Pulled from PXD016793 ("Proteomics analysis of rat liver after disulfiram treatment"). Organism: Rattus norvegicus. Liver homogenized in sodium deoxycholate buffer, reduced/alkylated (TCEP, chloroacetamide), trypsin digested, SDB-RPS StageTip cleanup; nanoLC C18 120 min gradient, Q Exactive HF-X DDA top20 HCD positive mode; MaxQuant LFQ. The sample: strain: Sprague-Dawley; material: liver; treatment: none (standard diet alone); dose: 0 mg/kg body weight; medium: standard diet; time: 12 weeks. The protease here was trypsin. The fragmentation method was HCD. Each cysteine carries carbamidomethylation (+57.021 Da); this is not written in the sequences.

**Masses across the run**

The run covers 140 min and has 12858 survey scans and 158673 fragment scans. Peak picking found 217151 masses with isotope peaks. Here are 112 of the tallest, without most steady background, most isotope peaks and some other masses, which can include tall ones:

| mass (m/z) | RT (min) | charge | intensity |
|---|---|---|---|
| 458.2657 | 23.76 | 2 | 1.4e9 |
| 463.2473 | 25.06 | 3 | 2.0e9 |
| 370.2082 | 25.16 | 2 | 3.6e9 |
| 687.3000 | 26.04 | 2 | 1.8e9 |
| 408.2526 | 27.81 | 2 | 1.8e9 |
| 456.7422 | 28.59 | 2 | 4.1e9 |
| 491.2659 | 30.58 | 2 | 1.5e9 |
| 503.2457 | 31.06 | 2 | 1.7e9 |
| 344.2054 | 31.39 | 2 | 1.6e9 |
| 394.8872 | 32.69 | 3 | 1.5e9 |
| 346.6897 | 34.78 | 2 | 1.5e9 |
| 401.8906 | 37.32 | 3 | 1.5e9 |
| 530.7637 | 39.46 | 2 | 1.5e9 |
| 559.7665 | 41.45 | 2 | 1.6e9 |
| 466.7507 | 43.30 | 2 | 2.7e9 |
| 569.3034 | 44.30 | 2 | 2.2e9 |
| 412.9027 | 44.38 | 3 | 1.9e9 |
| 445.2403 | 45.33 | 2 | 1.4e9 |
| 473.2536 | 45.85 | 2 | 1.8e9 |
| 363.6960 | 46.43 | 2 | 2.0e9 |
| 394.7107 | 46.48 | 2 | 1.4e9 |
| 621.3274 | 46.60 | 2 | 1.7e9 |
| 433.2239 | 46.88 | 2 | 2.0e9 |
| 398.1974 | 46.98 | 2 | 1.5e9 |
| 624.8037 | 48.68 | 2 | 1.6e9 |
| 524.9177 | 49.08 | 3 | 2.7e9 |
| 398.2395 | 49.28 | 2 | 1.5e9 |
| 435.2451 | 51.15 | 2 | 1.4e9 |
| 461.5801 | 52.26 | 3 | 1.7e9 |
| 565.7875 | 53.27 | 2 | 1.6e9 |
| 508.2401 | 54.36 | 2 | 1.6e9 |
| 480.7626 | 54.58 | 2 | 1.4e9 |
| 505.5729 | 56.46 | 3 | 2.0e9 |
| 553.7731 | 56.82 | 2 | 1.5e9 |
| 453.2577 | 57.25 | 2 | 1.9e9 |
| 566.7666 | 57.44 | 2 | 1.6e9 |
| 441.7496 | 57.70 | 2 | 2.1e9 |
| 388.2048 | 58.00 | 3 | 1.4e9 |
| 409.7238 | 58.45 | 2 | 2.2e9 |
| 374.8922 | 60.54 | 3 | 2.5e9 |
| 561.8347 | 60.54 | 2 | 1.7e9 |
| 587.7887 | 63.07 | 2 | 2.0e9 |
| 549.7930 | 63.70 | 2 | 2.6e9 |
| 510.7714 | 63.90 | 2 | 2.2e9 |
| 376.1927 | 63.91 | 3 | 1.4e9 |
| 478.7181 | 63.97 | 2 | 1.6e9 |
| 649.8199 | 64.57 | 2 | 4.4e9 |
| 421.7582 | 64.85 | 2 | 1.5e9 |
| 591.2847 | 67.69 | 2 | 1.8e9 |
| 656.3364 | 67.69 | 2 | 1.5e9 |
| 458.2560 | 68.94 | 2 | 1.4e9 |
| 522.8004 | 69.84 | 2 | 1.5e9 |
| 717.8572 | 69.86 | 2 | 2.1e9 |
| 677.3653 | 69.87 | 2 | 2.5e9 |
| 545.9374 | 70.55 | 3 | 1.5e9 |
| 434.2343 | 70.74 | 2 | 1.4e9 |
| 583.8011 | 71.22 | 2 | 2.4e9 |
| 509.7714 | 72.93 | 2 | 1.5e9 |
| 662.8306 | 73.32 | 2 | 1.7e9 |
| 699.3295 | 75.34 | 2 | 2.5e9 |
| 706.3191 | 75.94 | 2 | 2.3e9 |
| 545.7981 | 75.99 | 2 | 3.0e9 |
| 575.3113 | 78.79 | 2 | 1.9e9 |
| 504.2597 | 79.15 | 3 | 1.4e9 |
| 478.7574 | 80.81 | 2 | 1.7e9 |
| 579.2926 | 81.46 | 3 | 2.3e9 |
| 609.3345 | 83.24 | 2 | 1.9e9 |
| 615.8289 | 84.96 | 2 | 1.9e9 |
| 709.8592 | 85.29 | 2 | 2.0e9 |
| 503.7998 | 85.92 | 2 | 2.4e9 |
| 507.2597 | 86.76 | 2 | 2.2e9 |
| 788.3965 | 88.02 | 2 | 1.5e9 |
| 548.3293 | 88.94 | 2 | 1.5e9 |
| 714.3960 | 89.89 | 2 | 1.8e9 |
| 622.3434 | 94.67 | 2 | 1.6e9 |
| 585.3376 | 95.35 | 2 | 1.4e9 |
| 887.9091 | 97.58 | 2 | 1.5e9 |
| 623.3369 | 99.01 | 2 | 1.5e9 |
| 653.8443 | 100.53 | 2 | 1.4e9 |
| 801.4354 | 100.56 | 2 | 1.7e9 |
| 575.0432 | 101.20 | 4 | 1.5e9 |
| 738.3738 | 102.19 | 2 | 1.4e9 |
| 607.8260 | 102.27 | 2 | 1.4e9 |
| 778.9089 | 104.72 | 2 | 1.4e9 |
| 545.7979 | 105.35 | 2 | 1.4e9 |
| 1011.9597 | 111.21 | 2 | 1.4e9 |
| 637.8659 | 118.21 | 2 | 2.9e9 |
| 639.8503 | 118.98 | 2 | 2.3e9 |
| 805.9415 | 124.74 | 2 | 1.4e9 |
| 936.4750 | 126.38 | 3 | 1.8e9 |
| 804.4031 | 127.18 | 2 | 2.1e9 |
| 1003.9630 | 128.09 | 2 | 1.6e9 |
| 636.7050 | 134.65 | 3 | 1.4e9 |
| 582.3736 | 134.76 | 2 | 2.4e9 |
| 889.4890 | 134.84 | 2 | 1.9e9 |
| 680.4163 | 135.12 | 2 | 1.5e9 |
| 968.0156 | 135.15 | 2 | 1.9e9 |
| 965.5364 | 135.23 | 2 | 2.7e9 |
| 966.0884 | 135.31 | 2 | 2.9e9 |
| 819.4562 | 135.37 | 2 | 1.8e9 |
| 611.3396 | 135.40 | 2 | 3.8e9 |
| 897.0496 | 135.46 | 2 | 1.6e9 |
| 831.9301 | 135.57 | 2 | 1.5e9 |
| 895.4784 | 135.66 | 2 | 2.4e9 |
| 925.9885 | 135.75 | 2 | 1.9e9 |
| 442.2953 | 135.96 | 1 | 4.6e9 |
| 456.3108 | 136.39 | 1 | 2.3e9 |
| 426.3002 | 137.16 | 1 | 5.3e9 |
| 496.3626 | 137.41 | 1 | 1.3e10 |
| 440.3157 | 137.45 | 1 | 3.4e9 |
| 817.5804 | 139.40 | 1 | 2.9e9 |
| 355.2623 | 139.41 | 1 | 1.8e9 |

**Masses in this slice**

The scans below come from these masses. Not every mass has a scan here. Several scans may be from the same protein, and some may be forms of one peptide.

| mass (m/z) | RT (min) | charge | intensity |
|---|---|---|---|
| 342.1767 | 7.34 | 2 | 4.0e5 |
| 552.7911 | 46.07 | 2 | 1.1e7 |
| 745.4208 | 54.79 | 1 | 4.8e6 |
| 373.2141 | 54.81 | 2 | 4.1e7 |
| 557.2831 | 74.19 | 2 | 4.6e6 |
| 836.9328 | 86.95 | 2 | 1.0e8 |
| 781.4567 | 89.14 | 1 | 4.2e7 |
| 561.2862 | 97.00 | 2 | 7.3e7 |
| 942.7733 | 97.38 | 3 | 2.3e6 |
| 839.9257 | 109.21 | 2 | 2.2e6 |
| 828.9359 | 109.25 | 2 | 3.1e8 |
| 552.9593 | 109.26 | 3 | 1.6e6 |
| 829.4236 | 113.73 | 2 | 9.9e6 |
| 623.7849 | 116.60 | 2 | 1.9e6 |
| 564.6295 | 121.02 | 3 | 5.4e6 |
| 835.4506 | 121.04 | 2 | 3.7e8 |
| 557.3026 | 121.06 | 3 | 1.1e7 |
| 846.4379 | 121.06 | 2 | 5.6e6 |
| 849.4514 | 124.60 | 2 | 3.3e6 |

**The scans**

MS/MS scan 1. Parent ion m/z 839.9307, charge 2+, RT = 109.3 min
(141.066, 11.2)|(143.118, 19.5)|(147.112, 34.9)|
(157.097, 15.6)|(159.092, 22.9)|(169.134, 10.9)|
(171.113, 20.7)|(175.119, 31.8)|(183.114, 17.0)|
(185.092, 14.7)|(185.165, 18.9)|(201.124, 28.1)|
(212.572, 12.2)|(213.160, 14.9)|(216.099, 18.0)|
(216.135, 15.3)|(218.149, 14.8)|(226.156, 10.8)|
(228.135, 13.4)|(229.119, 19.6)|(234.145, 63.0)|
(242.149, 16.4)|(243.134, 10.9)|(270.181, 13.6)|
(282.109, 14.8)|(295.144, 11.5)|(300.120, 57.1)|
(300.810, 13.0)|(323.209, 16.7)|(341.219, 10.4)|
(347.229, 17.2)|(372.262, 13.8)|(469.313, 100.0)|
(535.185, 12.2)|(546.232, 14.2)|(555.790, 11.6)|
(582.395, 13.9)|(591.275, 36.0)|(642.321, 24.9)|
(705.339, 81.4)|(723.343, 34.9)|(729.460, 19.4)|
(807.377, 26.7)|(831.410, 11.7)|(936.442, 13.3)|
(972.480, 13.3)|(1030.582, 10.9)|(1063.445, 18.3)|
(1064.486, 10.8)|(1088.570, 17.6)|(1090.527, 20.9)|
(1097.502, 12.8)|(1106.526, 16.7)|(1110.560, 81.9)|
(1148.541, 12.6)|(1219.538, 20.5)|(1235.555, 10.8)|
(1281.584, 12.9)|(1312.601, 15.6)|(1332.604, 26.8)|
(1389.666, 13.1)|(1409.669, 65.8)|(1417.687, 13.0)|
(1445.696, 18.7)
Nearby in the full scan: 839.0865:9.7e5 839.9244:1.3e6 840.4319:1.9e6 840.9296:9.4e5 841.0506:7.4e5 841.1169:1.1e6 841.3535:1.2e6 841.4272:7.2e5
Possible identities:
1. VGIPSDPSANMGALISK and a sodium ion in place of a proton (+21.982 Da), position not fixed by the fragments, probability 90%
Protein: 2-aminomuconic semialdehyde dehydrogenase (Aldh8a1, D3ZXY4)
Ions assigned:
147.112  y1
234.145  y2
347.229  y3
1088.570  y11
1409.669  y14
705.339  y14++
157.097  b2
270.181  b3
591.275  b6
1219.538  b13
1445.696  b15
216.135  y2-H2O
831.410  parent-NH3++
242.149  int(GAL)

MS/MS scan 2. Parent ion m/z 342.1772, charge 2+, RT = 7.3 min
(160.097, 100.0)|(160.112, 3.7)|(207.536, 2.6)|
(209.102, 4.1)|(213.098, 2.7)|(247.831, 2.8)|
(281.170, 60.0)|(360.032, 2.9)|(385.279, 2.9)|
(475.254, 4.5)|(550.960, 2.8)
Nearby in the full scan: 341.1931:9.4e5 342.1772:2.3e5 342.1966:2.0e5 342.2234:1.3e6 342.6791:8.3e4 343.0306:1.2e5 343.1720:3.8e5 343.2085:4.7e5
Possible identities:
1. AHAEGAK, probability 60%
Protein: 2-aminomuconic semialdehyde dehydrogenase (Aldh8a1, D3ZXY4), if the peptide is right
Ions assigned:
475.254  y5
209.102  b2

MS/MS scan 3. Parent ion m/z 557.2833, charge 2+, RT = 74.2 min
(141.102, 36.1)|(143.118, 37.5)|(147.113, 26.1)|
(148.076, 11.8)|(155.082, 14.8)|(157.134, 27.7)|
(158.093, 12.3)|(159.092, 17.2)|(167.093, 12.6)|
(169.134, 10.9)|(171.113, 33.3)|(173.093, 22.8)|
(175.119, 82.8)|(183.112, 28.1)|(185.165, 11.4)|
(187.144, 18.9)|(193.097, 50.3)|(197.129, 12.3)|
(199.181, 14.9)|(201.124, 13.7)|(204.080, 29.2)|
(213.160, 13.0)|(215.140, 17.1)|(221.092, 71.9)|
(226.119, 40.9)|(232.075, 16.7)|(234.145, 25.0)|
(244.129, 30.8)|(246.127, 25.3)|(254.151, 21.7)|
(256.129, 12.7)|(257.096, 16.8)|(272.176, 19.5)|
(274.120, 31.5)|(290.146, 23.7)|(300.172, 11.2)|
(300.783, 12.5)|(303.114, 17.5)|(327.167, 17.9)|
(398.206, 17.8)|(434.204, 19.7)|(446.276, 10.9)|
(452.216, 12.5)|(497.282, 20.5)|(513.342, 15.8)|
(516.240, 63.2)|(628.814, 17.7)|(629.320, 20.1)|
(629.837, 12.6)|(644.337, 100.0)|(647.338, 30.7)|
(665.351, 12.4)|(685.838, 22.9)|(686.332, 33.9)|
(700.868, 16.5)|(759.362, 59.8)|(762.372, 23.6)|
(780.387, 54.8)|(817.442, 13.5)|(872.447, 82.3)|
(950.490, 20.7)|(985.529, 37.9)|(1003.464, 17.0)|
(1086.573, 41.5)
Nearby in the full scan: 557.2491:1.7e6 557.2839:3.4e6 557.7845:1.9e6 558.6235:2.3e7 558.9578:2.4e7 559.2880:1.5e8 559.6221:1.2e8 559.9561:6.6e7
Possible identities:
1. YGLGATVW(diox)SK, probability 90%
Protein: 2-aminomuconic semialdehyde dehydrogenase (Aldh8a1, D3ZXY4)
Ions assigned:
147.113  y1
234.145  y2
452.216  y3
780.387  y7
950.490  y9
221.092  b2
434.204  y3-H2O
762.372  y7-H2O
644.337  b7-H2O
193.097  a2
159.092  Imm-W

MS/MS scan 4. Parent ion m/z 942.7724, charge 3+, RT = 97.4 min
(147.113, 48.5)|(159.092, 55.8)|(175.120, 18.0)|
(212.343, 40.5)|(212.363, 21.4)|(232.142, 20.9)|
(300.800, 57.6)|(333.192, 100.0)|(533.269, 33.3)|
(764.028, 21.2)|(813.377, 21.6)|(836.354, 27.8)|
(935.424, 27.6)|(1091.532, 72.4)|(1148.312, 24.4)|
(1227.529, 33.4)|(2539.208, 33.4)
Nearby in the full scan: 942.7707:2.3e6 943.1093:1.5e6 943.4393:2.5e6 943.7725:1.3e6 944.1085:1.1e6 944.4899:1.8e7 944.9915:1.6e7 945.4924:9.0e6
Possible identities: no confident match

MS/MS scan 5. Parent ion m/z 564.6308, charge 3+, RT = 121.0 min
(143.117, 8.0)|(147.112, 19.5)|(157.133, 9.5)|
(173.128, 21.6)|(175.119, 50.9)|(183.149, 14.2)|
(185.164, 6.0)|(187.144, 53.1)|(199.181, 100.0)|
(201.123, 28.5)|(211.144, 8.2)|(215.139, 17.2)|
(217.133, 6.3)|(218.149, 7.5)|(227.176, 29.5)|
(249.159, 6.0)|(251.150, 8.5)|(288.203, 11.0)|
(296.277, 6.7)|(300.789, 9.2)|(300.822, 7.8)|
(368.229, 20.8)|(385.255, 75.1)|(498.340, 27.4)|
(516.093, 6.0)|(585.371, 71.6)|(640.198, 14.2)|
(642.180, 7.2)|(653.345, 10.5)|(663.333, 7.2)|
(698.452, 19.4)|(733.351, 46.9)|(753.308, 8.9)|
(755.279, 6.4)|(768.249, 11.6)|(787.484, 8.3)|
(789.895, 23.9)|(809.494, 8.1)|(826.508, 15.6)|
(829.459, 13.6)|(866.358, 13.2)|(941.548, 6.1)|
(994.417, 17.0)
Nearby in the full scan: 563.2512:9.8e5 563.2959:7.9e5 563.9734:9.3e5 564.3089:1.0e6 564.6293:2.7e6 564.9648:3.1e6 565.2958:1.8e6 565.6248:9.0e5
Possible identities:
1. ILCGEGVDQLSLPLR with a sodium ion in place of a proton (+21.982 Da); the site is not settled, probability 90%
Protein: 2-aminomuconic semialdehyde dehydrogenase (Aldh8a1, D3ZXY4)
Ions assigned:
175.119  y1
288.203  y2
385.255  y3
498.340  y4
585.371  y5
698.452  y6
826.508  y7
941.548  y8
653.345  y12++
733.351  y13++
789.895  y14++
227.176  b2
866.358  b8
994.417  b9
368.229  y3-NH3
809.494  y7-NH3
199.181  a2
173.128  int(LS-CO)
183.149  int(LP-CO)
201.123  int(LS)
211.144  int(LP)

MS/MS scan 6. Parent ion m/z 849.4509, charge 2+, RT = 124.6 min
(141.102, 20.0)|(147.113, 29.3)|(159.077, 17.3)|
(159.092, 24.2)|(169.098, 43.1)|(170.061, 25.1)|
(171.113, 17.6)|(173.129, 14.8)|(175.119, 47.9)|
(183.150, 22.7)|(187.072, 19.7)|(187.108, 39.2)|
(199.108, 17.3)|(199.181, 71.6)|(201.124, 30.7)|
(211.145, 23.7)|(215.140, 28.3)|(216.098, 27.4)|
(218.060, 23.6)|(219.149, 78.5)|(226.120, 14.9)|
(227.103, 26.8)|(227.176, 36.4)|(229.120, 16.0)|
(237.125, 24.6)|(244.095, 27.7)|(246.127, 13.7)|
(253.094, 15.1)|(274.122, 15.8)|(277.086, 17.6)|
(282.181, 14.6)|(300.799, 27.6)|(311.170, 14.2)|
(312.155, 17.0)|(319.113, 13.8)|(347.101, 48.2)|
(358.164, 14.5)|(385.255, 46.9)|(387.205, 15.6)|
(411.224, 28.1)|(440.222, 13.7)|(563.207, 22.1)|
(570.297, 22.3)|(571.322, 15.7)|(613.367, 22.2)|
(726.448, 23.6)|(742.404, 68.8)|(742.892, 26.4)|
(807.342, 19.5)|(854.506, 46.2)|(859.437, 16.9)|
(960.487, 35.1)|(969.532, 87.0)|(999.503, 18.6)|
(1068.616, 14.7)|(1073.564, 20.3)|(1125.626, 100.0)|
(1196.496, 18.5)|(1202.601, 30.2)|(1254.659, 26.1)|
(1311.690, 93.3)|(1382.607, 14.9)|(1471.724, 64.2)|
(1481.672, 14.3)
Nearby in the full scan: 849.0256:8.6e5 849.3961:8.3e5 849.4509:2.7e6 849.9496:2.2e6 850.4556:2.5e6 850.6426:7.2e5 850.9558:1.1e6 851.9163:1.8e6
Against scan 5, the neutral mass is about 6.02 Da heavier. The peaks in common include scan 5's b2, y1 and y3.
Possible identities:
1. ILCGEGVDQLS(fo)LPLR, probability 90%
Protein: 2-aminomuconic semialdehyde dehydrogenase (Aldh8a1, D3ZXY4)
Ions assigned:
175.119  y1
385.255  y3
613.367  y5
726.448  y6
854.506  y7
969.532  y8
1068.616  y9
1125.626  y10
1254.659  y11
1311.690  y12
1471.724  y13
227.176  b2
387.205  b3
199.181  a2
244.095  int(GEG)
347.101  int(CGE)

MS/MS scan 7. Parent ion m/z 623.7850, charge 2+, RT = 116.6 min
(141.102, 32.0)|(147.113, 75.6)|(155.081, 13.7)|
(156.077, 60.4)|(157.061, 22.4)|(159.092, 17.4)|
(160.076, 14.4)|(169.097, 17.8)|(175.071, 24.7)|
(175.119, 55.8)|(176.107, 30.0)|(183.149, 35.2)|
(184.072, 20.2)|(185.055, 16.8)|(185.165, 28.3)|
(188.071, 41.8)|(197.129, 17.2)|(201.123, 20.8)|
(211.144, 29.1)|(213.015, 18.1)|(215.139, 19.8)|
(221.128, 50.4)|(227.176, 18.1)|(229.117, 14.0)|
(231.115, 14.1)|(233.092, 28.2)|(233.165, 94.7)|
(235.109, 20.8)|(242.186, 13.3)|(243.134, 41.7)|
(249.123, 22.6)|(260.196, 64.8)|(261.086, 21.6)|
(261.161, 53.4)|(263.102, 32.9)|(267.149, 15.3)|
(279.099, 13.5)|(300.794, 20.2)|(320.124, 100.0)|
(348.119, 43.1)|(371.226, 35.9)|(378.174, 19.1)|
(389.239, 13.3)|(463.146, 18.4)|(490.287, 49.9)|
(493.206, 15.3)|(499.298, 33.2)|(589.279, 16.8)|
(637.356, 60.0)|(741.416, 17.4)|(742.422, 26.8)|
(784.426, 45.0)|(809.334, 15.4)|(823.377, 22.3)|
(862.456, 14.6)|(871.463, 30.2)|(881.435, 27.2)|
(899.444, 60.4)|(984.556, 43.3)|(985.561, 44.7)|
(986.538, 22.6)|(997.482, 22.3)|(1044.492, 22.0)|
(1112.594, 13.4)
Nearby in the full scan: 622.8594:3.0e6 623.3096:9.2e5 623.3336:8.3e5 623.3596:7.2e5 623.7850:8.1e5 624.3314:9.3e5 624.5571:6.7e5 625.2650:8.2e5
Possible identities:
1. DSYD(-h2o)FFTEIK, probability 75%
2. D(-h2o)SYDFFTEIK, probability 10%
Protein: 2-aminomuconic semialdehyde dehydrogenase (Aldh8a1, D3ZXY4)
Ions assigned for the leading candidate:
147.113  y1
260.196  y2
389.239  y3
490.287  y4
637.356  y5
784.426  y6
881.435  y7
463.146  b4
242.186  y2-H2O
371.226  y3-H2O
185.055  b2-H2O
348.119  b3-H2O
175.071  a2
493.206  int(D(-h2o)FFT)

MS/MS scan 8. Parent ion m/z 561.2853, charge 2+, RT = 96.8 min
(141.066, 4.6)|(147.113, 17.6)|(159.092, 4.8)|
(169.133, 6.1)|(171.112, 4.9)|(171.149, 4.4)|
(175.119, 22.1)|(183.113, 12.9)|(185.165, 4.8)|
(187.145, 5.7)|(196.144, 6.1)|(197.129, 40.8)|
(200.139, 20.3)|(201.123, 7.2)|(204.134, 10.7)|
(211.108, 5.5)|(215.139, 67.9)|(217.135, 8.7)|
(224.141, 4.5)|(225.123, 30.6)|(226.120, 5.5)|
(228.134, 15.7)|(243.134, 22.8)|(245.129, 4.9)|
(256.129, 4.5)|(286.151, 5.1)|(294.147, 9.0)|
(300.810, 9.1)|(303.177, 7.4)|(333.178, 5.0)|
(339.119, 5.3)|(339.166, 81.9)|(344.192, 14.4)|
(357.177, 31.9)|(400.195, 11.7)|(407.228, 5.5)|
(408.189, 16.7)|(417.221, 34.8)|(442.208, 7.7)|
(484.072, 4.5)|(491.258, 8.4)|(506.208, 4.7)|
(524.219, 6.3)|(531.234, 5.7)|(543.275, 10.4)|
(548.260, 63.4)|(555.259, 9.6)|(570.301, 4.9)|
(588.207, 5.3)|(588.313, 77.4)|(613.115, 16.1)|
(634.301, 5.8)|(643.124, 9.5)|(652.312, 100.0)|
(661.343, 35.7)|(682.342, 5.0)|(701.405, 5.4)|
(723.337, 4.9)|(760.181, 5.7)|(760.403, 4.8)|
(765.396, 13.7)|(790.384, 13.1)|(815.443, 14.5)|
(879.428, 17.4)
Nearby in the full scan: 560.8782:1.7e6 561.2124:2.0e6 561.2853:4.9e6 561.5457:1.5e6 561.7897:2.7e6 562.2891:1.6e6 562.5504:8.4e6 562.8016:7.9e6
Possible identities:
1. ELNLPFGGM(ox)K, probability 99%
Protein: 2-aminomuconic semialdehyde dehydrogenase (Aldh8a1, D3ZXY4)
Ions assigned:
147.113  y1
294.147  y2
408.189  y4
555.259  y5
652.312  y6
765.396  y7
243.134  b2
357.177  b3
344.192  y4-CH4SO
491.258  y5-CH4SO
588.313  y6-CH4SO
815.443  y8-CH4SO
225.123  b2-H2O
339.166  b3-H2O
215.139  a2
200.139  int(LN-CO)
217.135  int(PF-CO)
228.134  int(LN)
245.129  int(PF)
506.208  int(PFGGM(ox))

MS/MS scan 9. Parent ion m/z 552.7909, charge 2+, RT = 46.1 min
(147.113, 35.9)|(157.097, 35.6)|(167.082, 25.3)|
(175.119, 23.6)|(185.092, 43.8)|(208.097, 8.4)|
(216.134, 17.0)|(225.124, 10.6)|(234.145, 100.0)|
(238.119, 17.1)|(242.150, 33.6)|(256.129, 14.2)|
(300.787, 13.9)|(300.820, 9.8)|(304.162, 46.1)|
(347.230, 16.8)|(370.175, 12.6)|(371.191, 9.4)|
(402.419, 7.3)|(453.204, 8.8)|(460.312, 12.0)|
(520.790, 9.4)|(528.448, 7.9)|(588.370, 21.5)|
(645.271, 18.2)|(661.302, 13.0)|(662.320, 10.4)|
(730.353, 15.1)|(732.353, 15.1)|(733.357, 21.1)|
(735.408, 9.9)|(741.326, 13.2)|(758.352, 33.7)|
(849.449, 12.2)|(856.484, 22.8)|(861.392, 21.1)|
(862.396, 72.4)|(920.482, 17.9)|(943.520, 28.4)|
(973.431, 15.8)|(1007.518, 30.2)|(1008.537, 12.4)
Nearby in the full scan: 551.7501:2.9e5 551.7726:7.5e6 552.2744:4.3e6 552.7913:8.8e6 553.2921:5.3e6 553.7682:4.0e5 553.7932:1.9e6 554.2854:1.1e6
Against scan 1, this peptide measures about 574.28 Da lighter. Shared peaks include that scan's y1, y2 and y3. Shifted by that mass: that scan's b13 to 645.271 (b7 here).
Possible identities:
1. PSANM(ox)GALISK, probability 99%
Protein: 2-aminomuconic semialdehyde dehydrogenase (Aldh8a1, D3ZXY4)
Ions assigned:
147.113  y1
234.145  y2
347.230  y3
460.312  y4
588.370  y6
735.408  y7
849.449  y8
920.482  y9
1007.518  y10
185.092  b2
256.129  b3
370.175  b4
645.271  b7
758.352  b8
216.134  y2-H2O
856.484  y9-CH4SO
943.520  y10-CH4SO
167.082  b2-H2O
238.119  b3-H2O
741.326  b8-NH3
157.097  a2
730.353  a8
520.790  parent-CH4SO++
242.150  int(GAL)

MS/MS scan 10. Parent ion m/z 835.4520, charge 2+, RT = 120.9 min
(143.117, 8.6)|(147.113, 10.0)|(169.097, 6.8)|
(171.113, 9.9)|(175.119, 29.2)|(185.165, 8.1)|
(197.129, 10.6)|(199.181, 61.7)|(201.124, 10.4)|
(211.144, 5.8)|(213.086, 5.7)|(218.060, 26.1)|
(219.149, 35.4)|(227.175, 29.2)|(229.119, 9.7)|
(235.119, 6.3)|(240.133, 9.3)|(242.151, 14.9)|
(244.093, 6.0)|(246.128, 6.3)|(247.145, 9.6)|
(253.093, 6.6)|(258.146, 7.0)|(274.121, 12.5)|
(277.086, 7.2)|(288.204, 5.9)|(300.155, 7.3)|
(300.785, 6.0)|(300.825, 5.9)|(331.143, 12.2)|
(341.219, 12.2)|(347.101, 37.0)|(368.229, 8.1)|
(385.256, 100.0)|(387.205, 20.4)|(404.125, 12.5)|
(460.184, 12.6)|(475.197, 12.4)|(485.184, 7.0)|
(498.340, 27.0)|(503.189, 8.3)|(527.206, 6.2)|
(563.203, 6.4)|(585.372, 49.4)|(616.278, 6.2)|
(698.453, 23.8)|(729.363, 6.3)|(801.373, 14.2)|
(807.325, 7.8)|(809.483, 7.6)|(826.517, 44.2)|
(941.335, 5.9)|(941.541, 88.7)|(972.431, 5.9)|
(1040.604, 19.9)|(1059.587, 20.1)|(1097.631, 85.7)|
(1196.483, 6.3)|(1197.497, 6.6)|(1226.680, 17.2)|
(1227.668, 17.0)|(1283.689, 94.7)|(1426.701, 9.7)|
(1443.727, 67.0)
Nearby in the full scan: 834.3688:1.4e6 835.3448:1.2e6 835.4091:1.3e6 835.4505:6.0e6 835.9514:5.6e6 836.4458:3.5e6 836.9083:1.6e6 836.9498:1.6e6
Against scan 5, the neutral mass is about 21.98 Da lighter. Recurring here: scan 5's y1, y2, y3, y4, y5, y6, y7 and y8.
Possible identities:
1. ILCGEGVDQLSLPLR, probability 99%
Protein: 2-aminomuconic semialdehyde dehydrogenase (Aldh8a1, D3ZXY4)
Ions assigned:
175.119  y1
288.204  y2
385.256  y3
498.340  y4
585.372  y5
698.453  y6
826.517  y7
941.541  y8
1040.604  y9
1097.631  y10
1226.680  y11
1283.689  y12
1443.727  y13
227.175  b2
387.205  b3
729.363  b7
368.229  y3-NH3
809.483  y7-NH3
1426.701  y13-NH3
199.181  a2
201.124  int(LS)
211.144  int(LP)
218.060  int(CG)
242.151  int(QL)
244.093  int(DQ)
246.128  int(LC-CO)
274.121  int(LC)
331.143  int(LCG)
347.101  int(CGE)
404.125  int(CGEG)
460.184  int(LCGE)

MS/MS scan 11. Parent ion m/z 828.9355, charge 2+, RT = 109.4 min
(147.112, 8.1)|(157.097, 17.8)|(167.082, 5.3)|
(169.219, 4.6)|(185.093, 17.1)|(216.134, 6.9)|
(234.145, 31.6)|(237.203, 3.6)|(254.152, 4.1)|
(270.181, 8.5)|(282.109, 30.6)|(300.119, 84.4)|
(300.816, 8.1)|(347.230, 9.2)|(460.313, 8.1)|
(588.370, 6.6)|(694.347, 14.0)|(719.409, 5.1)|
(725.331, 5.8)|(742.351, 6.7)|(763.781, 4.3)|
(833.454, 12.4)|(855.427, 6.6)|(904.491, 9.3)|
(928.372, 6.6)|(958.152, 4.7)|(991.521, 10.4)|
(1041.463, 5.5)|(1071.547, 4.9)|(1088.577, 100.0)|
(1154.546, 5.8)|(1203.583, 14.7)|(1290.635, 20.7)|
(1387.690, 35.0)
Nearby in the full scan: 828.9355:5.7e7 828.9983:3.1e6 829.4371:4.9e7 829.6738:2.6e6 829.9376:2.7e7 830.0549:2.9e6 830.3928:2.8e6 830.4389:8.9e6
Compared with scan 1, the neutral mass is about 21.99 Da lighter. Recurring here: that scan's b2, b3, y1, y2, y3 and y11. Moved by the same mass, divided by the ion's charge: scan 1's y14 to 1387.690, y14++ to 694.347.
Possible identities:
1. VGIPSDPSANMGALISK, probability 99%
Protein: 2-aminomuconic semialdehyde dehydrogenase (Aldh8a1, D3ZXY4)
Ions assigned:
147.112  y1
234.145  y2
347.230  y3
460.313  y4
588.370  y6
719.409  y7
833.454  y8
904.491  y9
991.521  y10
1088.577  y11
1290.635  y13
1387.690  y14
694.347  y14++
157.097  b2
270.181  b3
216.134  y2-H2O
1071.547  y11-NH3
167.082  int(PS-H2O)
185.093  int(PS)
282.109  int(PSD-H2O)
300.119  int(PSD)

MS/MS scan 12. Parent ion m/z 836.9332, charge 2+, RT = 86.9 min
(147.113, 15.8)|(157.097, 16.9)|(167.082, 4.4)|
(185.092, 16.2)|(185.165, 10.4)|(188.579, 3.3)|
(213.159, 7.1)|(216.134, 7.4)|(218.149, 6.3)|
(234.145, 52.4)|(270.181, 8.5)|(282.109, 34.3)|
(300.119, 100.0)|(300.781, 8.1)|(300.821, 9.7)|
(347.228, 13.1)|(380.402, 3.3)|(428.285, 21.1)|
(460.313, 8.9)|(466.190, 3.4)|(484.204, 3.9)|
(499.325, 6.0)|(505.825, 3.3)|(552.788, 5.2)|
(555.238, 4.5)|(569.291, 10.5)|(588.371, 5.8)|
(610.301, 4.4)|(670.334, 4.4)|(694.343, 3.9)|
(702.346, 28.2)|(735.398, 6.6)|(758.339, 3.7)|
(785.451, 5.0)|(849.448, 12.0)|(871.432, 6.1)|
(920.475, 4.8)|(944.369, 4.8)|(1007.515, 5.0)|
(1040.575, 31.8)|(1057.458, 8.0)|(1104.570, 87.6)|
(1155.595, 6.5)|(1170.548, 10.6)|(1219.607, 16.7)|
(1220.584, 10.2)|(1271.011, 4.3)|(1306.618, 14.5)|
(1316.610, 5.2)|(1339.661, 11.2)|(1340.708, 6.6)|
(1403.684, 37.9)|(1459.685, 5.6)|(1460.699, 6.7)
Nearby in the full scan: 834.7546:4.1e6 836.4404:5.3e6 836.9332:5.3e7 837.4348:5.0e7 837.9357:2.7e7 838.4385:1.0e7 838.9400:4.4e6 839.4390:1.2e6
Against scan 11, this peptide measures about 16.00 Da heavier. Recurring here: scan 11's b2, b3, y1, y2, y3, y4 and y6. Shifted by that mass: scan 11's y7 to 735.398, y8 to 849.448, y9 to 920.475, y10 to 1007.515, y11 to 1104.570.
Possible identities:
1. VGIPSDPSANM(ox)GALISK, probability 99%
Protein: 2-aminomuconic semialdehyde dehydrogenase (Aldh8a1, D3ZXY4)
Ions assigned:
147.113  y1
234.145  y2
347.228  y3
460.313  y4
588.371  y6
735.398  y7
849.448  y8
920.475  y9
1007.515  y10
1104.570  y11
552.788  y11++
1219.607  y12
610.301  y12++
1306.618  y13
1403.684  y14
702.346  y14++
157.097  b2
270.181  b3
569.291  b6
216.134  y2-H2O
785.451  y8-CH4SO
1040.575  y11-CH4SO
1155.595  y12-CH4SO
167.082  int(PS-H2O)
185.092  int(PS)
282.109  int(PSD-H2O)
300.119  int(PSD)
484.204  int(PSDPS)
555.238  int(PSDPSA)

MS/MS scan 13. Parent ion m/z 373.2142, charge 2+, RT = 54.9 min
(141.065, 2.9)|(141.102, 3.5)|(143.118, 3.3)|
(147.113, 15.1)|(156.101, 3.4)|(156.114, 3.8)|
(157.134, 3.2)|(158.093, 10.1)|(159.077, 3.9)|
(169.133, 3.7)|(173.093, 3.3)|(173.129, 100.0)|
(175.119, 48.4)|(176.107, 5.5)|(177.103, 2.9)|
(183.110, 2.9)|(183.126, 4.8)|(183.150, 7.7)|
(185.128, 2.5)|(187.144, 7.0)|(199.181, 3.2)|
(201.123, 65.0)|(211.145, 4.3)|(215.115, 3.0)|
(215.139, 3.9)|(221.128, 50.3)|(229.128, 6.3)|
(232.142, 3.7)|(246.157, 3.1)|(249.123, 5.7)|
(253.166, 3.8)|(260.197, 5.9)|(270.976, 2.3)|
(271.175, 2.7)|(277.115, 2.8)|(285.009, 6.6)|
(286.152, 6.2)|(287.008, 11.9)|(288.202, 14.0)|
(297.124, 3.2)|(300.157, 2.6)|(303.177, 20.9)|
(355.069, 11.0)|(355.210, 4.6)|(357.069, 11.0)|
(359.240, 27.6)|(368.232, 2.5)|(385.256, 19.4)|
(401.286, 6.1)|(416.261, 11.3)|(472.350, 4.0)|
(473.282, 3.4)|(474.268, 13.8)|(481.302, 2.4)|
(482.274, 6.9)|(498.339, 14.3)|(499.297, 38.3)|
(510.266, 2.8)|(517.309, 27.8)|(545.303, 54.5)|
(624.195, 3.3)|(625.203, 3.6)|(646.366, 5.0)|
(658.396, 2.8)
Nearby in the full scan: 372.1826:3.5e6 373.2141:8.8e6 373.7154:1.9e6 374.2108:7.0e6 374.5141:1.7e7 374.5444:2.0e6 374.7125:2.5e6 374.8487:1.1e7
Possible identities:
1. SLADIAR, probability 90%
Protein: Proteasome subunit alpha type-3 (Psma3, P18422)
Ions assigned:
175.119  y1
246.157  y2
359.240  y3
474.268  y4
545.303  y5
658.396  y6
201.123  b2
158.093  y1-NH3
229.128  y2-NH3
183.110  b2-H2O
173.129  a2
157.134  int(LA-CO)
185.128  int(LA)
300.157  int(LAD)

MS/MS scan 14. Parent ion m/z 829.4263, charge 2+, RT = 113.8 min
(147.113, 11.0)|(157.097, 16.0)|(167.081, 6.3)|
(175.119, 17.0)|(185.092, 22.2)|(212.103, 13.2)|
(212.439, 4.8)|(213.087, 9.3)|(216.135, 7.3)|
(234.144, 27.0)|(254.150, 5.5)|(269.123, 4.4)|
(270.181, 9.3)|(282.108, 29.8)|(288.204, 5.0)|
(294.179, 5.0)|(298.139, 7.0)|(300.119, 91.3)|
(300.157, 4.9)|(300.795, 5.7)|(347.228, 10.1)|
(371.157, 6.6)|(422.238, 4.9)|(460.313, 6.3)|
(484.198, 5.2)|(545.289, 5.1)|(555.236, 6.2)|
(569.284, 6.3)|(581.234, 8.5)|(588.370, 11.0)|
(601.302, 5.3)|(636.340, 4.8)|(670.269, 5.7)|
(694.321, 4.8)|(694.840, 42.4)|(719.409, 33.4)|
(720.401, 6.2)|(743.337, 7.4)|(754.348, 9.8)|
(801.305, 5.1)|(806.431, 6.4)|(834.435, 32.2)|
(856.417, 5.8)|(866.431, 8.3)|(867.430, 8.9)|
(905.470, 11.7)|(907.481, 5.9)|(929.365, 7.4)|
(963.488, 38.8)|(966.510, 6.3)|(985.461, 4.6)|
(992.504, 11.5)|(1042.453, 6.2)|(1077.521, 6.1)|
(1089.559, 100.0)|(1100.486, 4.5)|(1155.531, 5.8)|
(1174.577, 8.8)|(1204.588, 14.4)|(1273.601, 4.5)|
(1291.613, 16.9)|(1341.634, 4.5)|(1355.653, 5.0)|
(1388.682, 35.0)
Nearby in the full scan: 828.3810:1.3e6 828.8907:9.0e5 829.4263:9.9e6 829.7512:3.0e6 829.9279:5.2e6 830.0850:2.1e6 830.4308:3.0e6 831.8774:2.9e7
Relative to scan 11, this peptide measures about 0.98 Da heavier. The peaks in common include that scan's b2, b3, y1, y2, y3, y4, y6 and y7. Shifted by that mass: that scan's y8 to 834.435, y9 to 905.470, y10 to 992.504, y11 to 1089.559, y13 to 1291.613.
Possible identities:
1. VGIPSDPSAN(deam)MGALISK, probability 99%
Protein: 2-aminomuconic semialdehyde dehydrogenase (Aldh8a1, D3ZXY4)
Ions assigned:
147.113  y1
234.144  y2
347.228  y3
460.313  y4
588.370  y6
719.409  y7
834.435  y8
905.470  y9
992.504  y10
1089.559  y11
545.289  y11++
1204.588  y12
1291.613  y13
1388.682  y14
694.840  y14++
157.097  b2
270.181  b3
216.135  y2-H2O
1273.601  y13-H2O
167.081  int(PS-H2O)
185.092  int(PS)
213.087  int(DP)
282.108  int(PSD-H2O)
300.119  int(PSD)
371.157  int(DPSA)
555.236  int(PSDPSA)

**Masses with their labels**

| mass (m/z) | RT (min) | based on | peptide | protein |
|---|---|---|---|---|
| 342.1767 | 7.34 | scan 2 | AHAEGAK (uncertain) | Aldh8a1, if the peptide is right |
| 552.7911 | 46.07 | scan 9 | PSANM(ox)GALISK | Aldh8a1 |
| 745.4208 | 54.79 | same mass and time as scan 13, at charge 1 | SLADIAR | Psma3 |
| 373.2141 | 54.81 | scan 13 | SLADIAR | Psma3 |
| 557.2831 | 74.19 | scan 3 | YGLGATVW(diox)SK | Aldh8a1 |
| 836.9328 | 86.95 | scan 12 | VGIPSDPSANM(ox)GALISK | Aldh8a1 |
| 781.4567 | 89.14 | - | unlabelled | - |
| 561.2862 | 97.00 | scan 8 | ELNLPFGGM(ox)K | Aldh8a1 |
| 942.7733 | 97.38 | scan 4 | unlabelled | - |
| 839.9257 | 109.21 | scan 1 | VGIPSDPSANMGALISK with a sodium ion in place of a proton (+21.982 Da) (unlocalised) | Aldh8a1 |
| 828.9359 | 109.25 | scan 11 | VGIPSDPSANMGALISK | Aldh8a1 |
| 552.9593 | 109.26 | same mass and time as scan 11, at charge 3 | VGIPSDPSANMGALISK | Aldh8a1 |
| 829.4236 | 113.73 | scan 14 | VGIPSDPSAN(deam)MGALISK | Aldh8a1 |
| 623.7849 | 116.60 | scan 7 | DSYD(-h2o)FFTEIK (site uncertain) | Aldh8a1 |
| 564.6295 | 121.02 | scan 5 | ILCGEGVDQLSLPLR with a sodium ion in place of a proton (+21.982 Da); the site is not settled | Aldh8a1 |
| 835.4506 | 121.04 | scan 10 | ILCGEGVDQLSLPLR | Aldh8a1 |
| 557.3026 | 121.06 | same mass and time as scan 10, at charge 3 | ILCGEGVDQLSLPLR | Aldh8a1 |
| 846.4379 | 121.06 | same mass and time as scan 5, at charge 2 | ILCGEGVDQLSLPLR with a sodium ion in place of a proton (+21.982 Da) (unlocalised) | Aldh8a1 |
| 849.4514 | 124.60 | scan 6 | ILCGEGVDQLS(fo)LPLR | Aldh8a1 |

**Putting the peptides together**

- Scans 1, 3, 5, 6, 7, 8, 9, 10, 11, 12 and 14: 6 peptides of 2-aminomuconic semialdehyde dehydrogenase (Aldh8a1, D3ZXY4). These scans cover residues 316-332, 352-366, 417-426, 452-461 and 472-481 of its 487 residues. Scan 2 may belong here too.